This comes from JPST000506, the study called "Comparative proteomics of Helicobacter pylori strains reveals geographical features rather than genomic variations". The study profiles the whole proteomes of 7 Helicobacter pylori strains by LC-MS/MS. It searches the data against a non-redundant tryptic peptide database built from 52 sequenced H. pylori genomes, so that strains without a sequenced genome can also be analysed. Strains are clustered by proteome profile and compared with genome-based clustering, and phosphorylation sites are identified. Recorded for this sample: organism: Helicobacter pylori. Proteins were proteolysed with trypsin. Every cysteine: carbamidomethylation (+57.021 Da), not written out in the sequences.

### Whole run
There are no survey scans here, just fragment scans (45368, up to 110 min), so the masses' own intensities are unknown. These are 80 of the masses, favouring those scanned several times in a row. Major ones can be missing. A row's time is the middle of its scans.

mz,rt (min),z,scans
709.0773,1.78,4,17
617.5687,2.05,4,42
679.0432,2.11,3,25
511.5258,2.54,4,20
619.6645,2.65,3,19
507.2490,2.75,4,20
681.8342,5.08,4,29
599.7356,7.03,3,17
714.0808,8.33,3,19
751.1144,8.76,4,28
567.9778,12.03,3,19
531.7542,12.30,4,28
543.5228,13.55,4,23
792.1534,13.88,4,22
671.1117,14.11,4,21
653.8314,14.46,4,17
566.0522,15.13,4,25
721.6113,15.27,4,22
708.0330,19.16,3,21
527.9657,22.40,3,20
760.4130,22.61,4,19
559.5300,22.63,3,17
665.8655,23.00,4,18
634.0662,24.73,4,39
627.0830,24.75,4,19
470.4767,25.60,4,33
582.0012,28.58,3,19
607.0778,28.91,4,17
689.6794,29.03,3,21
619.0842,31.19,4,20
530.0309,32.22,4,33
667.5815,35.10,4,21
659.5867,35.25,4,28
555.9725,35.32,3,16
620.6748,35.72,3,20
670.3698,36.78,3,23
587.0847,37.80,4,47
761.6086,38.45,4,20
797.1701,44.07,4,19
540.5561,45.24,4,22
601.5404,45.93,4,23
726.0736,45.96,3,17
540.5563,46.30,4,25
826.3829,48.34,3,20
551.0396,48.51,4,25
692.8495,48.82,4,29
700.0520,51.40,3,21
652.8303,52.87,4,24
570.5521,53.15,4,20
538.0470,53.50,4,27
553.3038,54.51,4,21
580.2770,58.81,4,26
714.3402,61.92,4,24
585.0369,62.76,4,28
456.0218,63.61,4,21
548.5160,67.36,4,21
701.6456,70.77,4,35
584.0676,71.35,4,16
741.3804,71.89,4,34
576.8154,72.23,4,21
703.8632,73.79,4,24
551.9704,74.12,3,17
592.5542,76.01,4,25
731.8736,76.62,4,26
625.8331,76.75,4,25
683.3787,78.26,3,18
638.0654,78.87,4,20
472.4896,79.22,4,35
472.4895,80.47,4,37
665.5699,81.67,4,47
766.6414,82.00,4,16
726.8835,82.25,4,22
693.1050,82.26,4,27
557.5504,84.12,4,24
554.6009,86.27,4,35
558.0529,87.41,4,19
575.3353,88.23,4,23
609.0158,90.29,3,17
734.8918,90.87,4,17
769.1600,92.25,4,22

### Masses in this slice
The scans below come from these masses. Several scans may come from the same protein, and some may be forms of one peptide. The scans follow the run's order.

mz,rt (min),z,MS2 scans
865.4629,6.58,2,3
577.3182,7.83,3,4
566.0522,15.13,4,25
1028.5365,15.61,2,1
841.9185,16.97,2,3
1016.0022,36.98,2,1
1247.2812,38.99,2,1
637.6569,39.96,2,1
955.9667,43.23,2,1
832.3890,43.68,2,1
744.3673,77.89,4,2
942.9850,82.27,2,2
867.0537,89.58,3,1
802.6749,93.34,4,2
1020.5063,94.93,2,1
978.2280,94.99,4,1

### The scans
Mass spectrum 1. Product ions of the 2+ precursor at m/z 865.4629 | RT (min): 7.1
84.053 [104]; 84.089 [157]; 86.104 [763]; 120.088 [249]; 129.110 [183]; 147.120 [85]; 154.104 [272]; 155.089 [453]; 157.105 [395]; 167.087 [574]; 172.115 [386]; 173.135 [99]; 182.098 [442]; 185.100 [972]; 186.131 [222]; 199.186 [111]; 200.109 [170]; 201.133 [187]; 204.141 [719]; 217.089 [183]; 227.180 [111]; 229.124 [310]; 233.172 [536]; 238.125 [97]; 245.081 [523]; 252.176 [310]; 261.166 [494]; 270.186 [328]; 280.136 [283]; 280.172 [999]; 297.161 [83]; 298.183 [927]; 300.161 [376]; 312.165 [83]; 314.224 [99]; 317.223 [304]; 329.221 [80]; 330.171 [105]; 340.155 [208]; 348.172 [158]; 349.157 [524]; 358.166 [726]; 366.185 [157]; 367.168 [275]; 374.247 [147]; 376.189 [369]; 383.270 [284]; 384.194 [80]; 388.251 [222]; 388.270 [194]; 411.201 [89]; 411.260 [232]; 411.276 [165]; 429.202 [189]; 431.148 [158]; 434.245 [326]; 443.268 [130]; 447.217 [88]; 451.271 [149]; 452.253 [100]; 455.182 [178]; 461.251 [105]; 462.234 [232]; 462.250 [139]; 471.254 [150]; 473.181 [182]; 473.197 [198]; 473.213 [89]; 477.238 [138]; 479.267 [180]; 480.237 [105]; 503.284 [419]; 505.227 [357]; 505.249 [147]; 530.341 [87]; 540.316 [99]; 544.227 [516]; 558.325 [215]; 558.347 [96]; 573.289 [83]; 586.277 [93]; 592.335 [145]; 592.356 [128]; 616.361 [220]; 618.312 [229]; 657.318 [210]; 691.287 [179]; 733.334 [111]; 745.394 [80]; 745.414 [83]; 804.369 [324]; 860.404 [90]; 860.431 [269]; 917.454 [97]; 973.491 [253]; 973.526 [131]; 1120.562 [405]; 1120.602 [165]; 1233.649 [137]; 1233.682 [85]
Annotation: 147.120 = y1 | 204.141 = y2 | 317.223 = y3 | 388.251 = y4 | 503.284 = y5 | 616.361 = y6 | 745.414 = y7 | 860.431 = y8 | 973.526 = y9 | 1120.602 = y10 | 1233.682 = y11 | 200.109 = b2 | 297.161 = b3 | 384.194 = b4 | 182.098 = b2-H2O | 280.136 = b3-NH3 | 366.185 = b4-H2O | 367.168 = b4-NH3 | 479.267 = b5-H2O | 480.237 = b5-NH3 | 592.356 = b6-H2O | 172.115 = a2
Interpretation: QAPSIIFIDEIDAIGK
Estimated confidence: high
Source protein: ATP-dependent zinc metalloprotease FtsH (ftsH, P71408)

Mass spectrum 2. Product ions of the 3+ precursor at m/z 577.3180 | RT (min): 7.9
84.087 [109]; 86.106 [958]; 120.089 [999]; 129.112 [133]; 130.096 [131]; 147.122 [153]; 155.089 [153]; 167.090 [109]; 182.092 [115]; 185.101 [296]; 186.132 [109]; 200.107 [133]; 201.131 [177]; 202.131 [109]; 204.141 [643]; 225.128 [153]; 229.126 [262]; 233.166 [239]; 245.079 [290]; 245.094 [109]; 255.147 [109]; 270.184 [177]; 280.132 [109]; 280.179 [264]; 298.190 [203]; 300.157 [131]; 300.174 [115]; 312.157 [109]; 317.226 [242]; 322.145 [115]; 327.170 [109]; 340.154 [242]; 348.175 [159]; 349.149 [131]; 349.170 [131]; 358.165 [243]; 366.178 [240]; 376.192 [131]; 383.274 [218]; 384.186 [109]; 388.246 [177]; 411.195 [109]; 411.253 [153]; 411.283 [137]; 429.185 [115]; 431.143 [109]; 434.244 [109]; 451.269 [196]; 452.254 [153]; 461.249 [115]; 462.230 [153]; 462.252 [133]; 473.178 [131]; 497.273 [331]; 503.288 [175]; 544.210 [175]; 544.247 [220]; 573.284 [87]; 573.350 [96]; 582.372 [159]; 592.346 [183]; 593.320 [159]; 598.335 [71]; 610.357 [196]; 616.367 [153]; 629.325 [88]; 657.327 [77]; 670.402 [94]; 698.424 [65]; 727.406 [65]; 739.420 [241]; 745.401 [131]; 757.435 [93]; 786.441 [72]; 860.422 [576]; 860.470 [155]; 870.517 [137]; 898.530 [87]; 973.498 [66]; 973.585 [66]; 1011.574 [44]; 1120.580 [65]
Same neutral mass as scan 1, in a different charge state. The peaks in common include scan 1's y2, y3, y4, y5, y6, y7, y8 and y10.
Annotation: 204.141 = y2 | 317.226 = y3 | 388.246 = y4 | 503.288 = y5 | 616.367 = y6 | 745.401 = y7 | 860.422 = y8 | 973.498 = y9 | 1120.580 = y10 | 200.107 = b2 | 384.186 = b4 | 497.273 = b5 | 610.357 = b6 | 757.435 = b7 | 870.517 = b8 | 598.335 = y6-H2O | 300.174 = y6-NH3++ | 727.406 = y7-H2O | 182.092 = b2-H2O | 280.132 = b3-NH3 | 366.178 = b4-H2O | 592.346 = b6-H2O | 593.320 = b6-NH3 | 739.420 = b7-H2O | 300.157 = int. IDA | 340.154 = int. IDE-H2O | 358.165 = int. IDE | 376.192 = int. FID
Interpretation: QAPSIIFIDEIDAIGK
Estimated confidence: high
Source protein: ATP-dependent zinc metalloprotease FtsH (ftsH, P71408)

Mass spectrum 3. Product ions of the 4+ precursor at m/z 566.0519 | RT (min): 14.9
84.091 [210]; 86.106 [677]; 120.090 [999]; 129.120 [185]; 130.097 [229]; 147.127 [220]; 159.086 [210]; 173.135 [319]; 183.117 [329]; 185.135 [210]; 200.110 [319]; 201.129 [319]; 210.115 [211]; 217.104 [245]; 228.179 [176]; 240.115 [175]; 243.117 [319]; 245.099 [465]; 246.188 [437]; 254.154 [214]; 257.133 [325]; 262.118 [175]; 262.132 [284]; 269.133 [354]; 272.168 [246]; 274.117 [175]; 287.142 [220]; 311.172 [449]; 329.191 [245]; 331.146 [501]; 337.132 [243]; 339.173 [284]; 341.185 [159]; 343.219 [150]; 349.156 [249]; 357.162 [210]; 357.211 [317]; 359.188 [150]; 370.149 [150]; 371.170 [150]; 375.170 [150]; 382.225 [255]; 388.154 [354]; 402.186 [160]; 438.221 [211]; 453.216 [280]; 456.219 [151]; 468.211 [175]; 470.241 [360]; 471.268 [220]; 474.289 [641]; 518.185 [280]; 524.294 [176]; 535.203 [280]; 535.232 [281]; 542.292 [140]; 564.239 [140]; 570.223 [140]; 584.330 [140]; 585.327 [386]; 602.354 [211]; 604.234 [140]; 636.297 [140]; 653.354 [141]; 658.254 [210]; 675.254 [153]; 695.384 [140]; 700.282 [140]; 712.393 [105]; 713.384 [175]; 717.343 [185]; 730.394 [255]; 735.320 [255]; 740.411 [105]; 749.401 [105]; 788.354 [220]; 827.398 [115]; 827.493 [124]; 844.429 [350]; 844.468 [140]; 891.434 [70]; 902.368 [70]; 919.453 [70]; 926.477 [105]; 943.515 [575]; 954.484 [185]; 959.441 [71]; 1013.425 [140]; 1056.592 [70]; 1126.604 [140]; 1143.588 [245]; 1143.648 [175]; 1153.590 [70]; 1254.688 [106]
Annotation: 246.188 = y2 | 474.289 = y4 | 602.354 = y5 | 730.394 = y6 | 844.468 = y7 | 943.515 = y8 | 1056.592 = y9 | 1143.648 = y10 | 262.118 = b2 | 349.156 = b3 | 535.203 = b5 | 735.320 = b7 | 919.453 = b9 | 357.211 = y3-H2O | 584.330 = y5-H2O | 585.327 = y5-NH3 | 712.393 = y6-H2O | 713.384 = y6-NH3 | 827.398 = y7-NH3 | 926.477 = y8-NH3 | 1126.604 = y10-NH3 | 1254.688 = y11-NH3 | 245.099 = b2-NH3 | 331.146 = b3-H2O | 402.186 = b4-H2O | 518.185 = b5-NH3 | 717.343 = b7-H2O | 788.354 = b8-H2O | 371.170 = int. NQQ | 470.241 = int. VNQQ
Interpretation: FNSADISALAQSLVNQQVEVK
Estimated confidence: high
Source protein: DUF1523 domain-containing protein (C2R72_00290, A0A2T6VYL2)

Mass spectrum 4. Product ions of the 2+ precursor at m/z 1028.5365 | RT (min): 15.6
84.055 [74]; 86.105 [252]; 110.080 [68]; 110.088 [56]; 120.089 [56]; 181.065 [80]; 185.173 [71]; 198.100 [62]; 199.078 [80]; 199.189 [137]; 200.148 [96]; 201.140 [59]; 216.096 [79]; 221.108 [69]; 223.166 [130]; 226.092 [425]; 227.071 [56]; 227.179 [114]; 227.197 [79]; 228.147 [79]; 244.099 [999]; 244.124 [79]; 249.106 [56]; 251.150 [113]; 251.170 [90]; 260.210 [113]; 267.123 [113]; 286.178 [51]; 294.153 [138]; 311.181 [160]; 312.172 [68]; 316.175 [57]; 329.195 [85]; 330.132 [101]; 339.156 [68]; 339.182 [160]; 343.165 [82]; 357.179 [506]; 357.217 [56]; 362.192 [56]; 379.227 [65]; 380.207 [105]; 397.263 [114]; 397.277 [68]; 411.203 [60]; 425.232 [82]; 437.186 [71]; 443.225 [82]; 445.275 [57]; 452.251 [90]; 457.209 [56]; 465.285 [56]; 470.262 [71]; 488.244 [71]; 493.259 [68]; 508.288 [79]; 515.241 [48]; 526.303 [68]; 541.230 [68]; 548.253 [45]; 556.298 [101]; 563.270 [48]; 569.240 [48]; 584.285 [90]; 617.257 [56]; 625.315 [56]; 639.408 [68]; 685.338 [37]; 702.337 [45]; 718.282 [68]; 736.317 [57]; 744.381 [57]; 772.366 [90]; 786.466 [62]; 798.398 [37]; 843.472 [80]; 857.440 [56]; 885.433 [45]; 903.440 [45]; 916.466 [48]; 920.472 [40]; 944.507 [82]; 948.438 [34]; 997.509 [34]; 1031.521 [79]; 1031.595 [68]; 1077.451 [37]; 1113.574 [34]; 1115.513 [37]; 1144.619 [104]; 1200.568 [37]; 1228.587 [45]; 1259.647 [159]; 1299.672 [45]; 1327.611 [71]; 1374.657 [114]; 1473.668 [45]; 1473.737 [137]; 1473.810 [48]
Annotation: 397.263 = y3 | 526.303 = y4 | 639.408 = y5 | 786.466 = y6 | 843.472 = y7 | 944.507 = y8 | 1031.521 = y9 | 1144.619 = y10 | 1259.647 = y11 | 1374.657 = y12 | 1473.737 = y13 | 244.099 = b2 | 357.179 = b3 | 470.262 = b4 | 508.288 = y4-H2O | 227.071 = b2-NH3 | 339.156 = b3-H2O | 452.251 = b4-H2O | 216.096 = a2 | 329.195 = a3 | 330.132 = int. VDD
Interpretation: ENIIIVDDLSTGFLEHIK
Estimated confidence: low
Next best: ENIIIVDDLSTGFLEHLK (low)
Source protein: UDP-glucose 4-epimerase (galE, A0A7K1P1I9)

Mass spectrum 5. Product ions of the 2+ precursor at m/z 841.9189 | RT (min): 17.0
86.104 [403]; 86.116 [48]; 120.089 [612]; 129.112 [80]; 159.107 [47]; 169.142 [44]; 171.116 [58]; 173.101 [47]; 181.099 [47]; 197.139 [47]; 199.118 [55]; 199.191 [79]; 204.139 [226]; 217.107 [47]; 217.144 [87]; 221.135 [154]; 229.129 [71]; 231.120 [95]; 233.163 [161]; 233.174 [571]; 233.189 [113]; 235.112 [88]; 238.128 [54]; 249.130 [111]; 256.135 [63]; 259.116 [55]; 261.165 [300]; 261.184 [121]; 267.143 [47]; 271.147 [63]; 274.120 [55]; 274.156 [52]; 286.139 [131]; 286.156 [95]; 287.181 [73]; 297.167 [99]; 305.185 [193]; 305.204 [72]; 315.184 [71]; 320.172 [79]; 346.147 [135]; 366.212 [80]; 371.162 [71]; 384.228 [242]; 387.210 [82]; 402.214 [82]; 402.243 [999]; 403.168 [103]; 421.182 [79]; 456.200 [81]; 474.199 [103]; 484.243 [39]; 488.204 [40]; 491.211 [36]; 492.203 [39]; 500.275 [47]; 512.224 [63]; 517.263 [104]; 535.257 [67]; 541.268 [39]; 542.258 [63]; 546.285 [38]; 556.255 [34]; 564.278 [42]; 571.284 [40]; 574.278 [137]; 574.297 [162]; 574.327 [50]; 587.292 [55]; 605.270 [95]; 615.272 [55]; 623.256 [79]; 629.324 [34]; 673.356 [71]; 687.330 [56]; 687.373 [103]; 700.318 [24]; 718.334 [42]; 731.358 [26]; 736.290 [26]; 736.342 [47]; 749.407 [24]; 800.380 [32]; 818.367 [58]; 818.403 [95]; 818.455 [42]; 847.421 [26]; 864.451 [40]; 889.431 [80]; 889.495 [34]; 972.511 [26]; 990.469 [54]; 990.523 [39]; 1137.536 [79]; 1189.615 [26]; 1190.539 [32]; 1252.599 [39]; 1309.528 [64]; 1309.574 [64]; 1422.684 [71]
Annotation: 204.139 = y2 | 305.185 = y3 | 402.243 = y4 | 517.263 = y5 | 574.278 = y6 | 687.373 = y7 | 818.403 = y8 | 889.431 = y9 | 990.469 = y10 | 1137.536 = y11 | 1252.599 = y12 | 1309.574 = y13 | 1422.684 = y14 | 261.165 = b2 | 546.285 = b5 | 287.181 = y3-H2O | 384.228 = y4-H2O | 556.255 = y6-H2O | 800.380 = y8-H2O | 972.511 = y10-H2O | 847.421 = b8-H2O | 233.163 = a2 | 286.139 = int. IGD
Interpretation: FLIGDFTAMIGDPTGK
Estimated confidence: high
Source protein: Tyrosine--tRNA ligase (tyrS, P56417)

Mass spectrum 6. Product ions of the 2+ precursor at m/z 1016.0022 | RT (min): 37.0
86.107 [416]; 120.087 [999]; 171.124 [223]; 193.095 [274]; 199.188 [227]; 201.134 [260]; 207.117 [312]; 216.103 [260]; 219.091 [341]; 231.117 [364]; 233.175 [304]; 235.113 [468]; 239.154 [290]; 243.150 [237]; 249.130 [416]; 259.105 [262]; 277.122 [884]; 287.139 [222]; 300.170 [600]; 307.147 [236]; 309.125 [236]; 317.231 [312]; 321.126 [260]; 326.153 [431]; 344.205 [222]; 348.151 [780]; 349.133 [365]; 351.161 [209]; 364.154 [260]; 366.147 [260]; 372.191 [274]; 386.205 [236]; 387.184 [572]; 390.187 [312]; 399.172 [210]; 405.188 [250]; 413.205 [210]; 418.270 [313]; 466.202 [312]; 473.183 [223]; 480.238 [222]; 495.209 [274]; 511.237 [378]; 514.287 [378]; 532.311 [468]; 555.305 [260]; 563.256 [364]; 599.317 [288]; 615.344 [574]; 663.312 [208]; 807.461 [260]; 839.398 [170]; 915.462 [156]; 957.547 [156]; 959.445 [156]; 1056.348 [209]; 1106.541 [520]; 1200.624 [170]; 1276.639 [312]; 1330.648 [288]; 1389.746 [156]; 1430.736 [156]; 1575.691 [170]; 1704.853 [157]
Annotation: 317.231 = y3 | 418.270 = y4 | 532.311 = y5 | 807.461 = y7 | 1106.541 = y10 | 1276.639 = y12 | 1389.746 = y13 | 366.147 = b3 | 495.209 = b4 | 514.287 = y5-H2O | 348.151 = b3-H2O
Interpretation: MSFEFIGIGLEFQNTGIK
Estimated confidence: high
Source protein: GDP-mannose 4,6-dehydratase (gmd, A0A238GTB9)

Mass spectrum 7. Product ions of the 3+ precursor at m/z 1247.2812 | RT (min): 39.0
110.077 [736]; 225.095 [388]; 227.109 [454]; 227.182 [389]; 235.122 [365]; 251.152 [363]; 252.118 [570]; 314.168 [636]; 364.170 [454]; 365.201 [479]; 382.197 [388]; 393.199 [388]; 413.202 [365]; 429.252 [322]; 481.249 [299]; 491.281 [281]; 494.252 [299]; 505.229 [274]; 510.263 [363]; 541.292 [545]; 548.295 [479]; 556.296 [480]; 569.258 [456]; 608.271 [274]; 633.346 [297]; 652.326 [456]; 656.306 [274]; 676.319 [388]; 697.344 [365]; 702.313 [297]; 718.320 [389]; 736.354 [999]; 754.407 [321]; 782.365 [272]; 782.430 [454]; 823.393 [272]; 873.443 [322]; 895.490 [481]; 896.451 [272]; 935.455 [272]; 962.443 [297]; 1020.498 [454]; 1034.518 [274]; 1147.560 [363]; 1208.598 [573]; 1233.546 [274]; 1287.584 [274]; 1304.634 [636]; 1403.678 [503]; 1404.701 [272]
Annotation: 510.263 = y4 | 736.354 = y6 | 873.443 = y7 | 1020.498 = y8 | 1304.634 = y11 | 1403.678 = y12 | 782.365 = b8 | 895.490 = b9 | 1208.598 = b12 | 782.430 = b15++ | 718.320 = y6-H2O | 1287.584 = y11-NH3 | 314.168 = int. IEA | 1404.701 = y12 iso1
Interpretation: VVGFGANHLIEAIELEDHPFFVGVQFHPEFTSR as its M+1 isotope
Estimated confidence: fairly high
Source protein: CTP synthase (pyrG, Q9ZM99)

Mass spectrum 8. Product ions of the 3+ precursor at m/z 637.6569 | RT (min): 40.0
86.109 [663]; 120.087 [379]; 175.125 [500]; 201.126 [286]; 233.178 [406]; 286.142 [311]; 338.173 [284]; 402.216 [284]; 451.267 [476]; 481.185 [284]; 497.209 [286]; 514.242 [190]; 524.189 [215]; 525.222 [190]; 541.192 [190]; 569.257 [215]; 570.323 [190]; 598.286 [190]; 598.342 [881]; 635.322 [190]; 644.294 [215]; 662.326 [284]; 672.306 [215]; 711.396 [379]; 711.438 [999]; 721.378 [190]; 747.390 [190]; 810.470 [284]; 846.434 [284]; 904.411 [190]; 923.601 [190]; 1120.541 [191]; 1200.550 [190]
Annotation: 175.125 = y1 | 338.173 = y2 | 451.267 = y3 | 598.342 = y4 | 711.438 = y5 | 810.470 = y6 | 923.601 = y7 | 1200.550 = b12 | 846.434 = y15-NH3++
Interpretation: DSGGIEQDADIVLFLYR
Estimated confidence: fairly high
Source protein: Replicative DNA helicase (A0A6F8EFF1)

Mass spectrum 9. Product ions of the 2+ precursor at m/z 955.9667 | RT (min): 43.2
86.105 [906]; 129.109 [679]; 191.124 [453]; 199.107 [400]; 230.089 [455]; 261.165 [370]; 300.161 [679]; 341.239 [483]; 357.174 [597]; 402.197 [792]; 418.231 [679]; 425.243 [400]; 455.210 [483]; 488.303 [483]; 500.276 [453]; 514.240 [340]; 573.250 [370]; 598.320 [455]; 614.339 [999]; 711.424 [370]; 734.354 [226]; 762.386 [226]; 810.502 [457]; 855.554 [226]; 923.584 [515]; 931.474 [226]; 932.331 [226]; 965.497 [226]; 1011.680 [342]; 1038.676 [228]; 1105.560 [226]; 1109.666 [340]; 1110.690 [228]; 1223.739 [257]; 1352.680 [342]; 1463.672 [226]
Annotation: 598.320 = y4 | 711.424 = y5 | 810.502 = y6 | 923.584 = y7 | 1109.666 = y9 | 1352.680 = y11
Interpretation: DSGGIEQDADIVLFLYR
Estimated confidence: fairly high
Source protein: Replicative DNA helicase (A0A6F8EFF1)

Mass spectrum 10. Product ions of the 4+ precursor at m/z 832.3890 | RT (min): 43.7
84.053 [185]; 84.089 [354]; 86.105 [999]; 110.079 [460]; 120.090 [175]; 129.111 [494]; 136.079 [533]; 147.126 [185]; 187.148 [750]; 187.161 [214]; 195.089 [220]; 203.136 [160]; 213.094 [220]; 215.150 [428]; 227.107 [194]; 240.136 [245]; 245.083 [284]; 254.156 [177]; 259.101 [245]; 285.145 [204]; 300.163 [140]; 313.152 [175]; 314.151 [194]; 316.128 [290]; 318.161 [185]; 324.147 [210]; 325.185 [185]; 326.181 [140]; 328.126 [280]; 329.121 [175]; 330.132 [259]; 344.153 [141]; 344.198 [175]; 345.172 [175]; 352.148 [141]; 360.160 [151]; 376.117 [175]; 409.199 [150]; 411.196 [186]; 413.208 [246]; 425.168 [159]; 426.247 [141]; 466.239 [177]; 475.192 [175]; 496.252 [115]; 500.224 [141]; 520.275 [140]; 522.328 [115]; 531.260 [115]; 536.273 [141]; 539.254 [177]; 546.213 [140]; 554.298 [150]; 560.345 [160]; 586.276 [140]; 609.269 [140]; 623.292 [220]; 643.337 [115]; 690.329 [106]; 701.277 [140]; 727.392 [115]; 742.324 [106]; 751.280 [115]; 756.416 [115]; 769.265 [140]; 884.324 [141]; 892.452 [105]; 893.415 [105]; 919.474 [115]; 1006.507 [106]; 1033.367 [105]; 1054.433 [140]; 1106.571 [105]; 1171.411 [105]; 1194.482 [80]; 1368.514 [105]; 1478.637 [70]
Annotation: none
Interpretation: none found

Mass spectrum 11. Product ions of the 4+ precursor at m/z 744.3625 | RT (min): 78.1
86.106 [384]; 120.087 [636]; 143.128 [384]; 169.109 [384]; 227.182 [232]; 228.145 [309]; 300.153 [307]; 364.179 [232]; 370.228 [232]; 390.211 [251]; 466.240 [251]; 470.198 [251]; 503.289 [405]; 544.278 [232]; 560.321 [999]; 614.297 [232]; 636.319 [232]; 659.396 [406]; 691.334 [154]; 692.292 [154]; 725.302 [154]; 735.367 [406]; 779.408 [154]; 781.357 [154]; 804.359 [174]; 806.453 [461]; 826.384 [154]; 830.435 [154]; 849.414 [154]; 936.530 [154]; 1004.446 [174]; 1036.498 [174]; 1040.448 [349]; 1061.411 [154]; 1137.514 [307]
Annotation: 390.211 = y4 | 503.289 = y5 | 560.321 = y6 | 659.396 = y7 | 806.453 = y8 | 779.408 = y15++ | 636.319 = b7 | 735.367 = b8 | 781.357 = b16++
Interpretation: AVAGEAHVPFFSM[+15.9949]GGSSFIEMFVGLGASR
Estimated confidence: low
Next best: AVAGEAHVPFFSMGGSSFIEM[+15.9949]FVGLGASR (low)
Source protein: ATP-dependent zinc metalloprotease FtsH (ftsH, P71408)

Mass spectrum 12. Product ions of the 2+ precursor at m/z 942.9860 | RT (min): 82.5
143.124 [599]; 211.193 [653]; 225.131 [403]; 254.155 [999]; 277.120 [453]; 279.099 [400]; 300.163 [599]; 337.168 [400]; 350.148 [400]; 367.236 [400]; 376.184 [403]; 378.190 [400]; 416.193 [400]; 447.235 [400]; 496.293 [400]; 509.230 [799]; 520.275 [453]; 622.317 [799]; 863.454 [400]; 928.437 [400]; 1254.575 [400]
Annotation: 378.190 = y4 | 509.230 = y5 | 622.317 = y6 | 863.454 = y8 | 376.184 = int. FID
Interpretation: ELGIAFIDYLQLMSGSK
Estimated confidence: fairly high
Source protein: Replicative DNA helicase (A0A6F8EFF1)

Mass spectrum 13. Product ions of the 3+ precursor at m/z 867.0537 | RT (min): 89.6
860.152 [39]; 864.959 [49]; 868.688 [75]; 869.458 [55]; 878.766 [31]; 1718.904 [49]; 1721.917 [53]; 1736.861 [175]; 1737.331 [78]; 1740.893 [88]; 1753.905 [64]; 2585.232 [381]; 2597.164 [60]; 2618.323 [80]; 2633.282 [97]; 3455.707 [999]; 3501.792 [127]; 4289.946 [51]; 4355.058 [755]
Annotation: none
Interpretation: unassigned

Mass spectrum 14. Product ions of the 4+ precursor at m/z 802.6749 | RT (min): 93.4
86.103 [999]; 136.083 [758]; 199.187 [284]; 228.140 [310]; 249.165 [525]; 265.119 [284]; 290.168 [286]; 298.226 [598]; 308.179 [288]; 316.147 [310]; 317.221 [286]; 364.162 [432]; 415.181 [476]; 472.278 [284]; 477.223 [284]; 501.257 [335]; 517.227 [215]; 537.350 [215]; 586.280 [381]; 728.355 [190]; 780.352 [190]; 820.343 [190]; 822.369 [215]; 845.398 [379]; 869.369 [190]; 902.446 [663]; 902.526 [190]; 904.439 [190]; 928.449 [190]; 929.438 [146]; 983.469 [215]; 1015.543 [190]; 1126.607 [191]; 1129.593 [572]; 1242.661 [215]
Annotation: 317.221 = y3 | 228.140 = y6+++ | 902.446 = y8 | 1015.543 = y9 | 1129.593 = y10 | 1242.661 = y11 | 1126.607 = b12
Interpretation: IALITGVTGQDGSYLAEYLLNLGYEVHGLK
Estimated confidence: low
Source protein: GDP-mannose 4,6-dehydratase (gmd, A0A238GTB9), if the peptide is right

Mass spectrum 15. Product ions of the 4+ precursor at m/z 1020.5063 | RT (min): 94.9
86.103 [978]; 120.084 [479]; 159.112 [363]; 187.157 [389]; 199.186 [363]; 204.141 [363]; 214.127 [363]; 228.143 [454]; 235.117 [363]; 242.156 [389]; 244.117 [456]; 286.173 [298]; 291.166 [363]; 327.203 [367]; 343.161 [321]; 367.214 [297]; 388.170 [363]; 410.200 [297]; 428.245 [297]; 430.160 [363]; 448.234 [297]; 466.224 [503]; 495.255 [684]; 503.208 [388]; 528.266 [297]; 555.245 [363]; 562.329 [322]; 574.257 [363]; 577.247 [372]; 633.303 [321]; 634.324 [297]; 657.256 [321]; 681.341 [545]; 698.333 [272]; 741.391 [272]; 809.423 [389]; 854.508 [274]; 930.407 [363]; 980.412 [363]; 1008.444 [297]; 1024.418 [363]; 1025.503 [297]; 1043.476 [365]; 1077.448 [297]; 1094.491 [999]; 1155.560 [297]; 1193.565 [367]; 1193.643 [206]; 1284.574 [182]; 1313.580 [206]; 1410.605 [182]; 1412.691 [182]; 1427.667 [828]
Annotation: 204.141 = y2 | 291.166 = y3 | 495.255 = y5 | 681.341 = y6 | 809.423 = y8 | 1094.491 = y12 | 1193.565 = y13 | 1427.667 = y15 | 1193.643 = y35+++ | 930.407 = b9 | 1043.476 = b10 | 1412.691 = b13 | 1077.448 = y12-NH3 | 1313.580 = y14-NH3 | 1410.605 = y15-NH3 | 1025.503 = b10-H2O | 286.173 = int. ATI | 327.203 = int. INV | 428.245 = int. NVLT | 430.160 = int. NDAE | 448.234 = int. NPHV
Interpretation: ISSVNDAENLLQQAATIINVLTTQNPHVNGGGGAWGFSGK
Estimated confidence: fairly high
Source protein: SabA N-terminal extracellular adhesion domain-containing protein (C2R92_05780, A0A2T6SRE5)

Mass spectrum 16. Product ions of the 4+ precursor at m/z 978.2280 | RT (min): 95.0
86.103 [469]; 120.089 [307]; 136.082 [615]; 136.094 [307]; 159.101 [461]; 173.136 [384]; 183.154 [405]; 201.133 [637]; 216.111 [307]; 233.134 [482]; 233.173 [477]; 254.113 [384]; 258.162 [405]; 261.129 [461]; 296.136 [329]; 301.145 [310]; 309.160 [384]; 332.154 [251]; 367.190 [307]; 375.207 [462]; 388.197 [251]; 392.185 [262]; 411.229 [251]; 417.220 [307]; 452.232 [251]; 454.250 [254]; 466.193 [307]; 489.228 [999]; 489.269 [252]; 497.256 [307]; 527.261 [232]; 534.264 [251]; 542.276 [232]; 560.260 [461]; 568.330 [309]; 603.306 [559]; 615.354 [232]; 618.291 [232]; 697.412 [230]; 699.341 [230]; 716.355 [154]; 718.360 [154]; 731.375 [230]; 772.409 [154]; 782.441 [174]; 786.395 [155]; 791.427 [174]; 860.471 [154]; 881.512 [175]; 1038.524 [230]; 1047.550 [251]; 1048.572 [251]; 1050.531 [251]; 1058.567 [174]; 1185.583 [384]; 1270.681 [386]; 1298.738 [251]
Annotation: 618.291 = y6 | 731.375 = y7 | 497.256 = b4 | 1038.524 = b9 | 1185.583 = b10 | 1298.738 = b11 | 301.145 = y6-NH3++ | 1058.567 = b18-NH3++
Interpretation: ENRPISIVEFLYPLLQGYDSVAMDADIELGGNDQK
Estimated confidence: low
Source protein: Tyrosine--tRNA ligase (tyrS, P56417), if the peptide is right

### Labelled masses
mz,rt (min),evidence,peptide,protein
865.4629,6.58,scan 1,QAPSIIFIDEIDAIGK,ftsH
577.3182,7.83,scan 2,QAPSIIFIDEIDAIGK,ftsH
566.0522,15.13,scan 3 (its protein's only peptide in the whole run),FNSADISALAQSLVNQQVEVK,DUF1523 domain-containing protein (A0A2T6VYL2) (rests on one peptide)
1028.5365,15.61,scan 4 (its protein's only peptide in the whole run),ENIIIVDDLSTGFLEHIK (I or L uncertain),galE (rests on one peptide)
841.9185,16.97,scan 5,FLIGDFTAMIGDPTGK,tyrS
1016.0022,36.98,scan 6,MSFEFIGIGLEFQNTGIK,gmd
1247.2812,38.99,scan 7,VVGFGANHLIEAIELEDHPFFVGVQFHPEFTSR as its M+1 isotope,pyrG
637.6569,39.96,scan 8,DSGGIEQDADIVLFLYR,Replicative DNA helicase (A0A6F8EFF1)
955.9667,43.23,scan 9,DSGGIEQDADIVLFLYR,Replicative DNA helicase (A0A6F8EFF1)
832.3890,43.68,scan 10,no label,-
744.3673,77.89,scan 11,AVAGEAHVPFFSM[+15.9949]GGSSFIEMFVGLGASR (site uncertain),ftsH
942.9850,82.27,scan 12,ELGIAFIDYLQLMSGSK,Replicative DNA helicase (A0A6F8EFF1)
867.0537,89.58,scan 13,no label,-
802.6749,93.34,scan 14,IALITGVTGQDGSYLAEYLLNLGYEVHGLK (uncertain),"gmd, if the peptide is right"
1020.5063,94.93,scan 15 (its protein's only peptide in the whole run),ISSVNDAENLLQQAATIINVLTTQNPHVNGGGGAWGFSGK,SabA N-terminal extracellular adhesion domain-containing protein (A0A2T6SRE5) (rests on one peptide)
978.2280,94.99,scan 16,ENRPISIVEFLYPLLQGYDSVAMDADIELGGNDQK (uncertain),"tyrS, if the peptide is right"

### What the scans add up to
- Scans 1, 2 and 11: 2 peptides of ATP-dependent zinc metalloprotease FtsH (ftsH, P71408). These scans cover residues 222-250 and 261-276 of its 632 residues.
- Scans 8, 9 and 12: 2 peptides of Replicative DNA helicase (A0A6F8EFF1). These scans cover residues 306-322 and 374-390 of its 488 residues.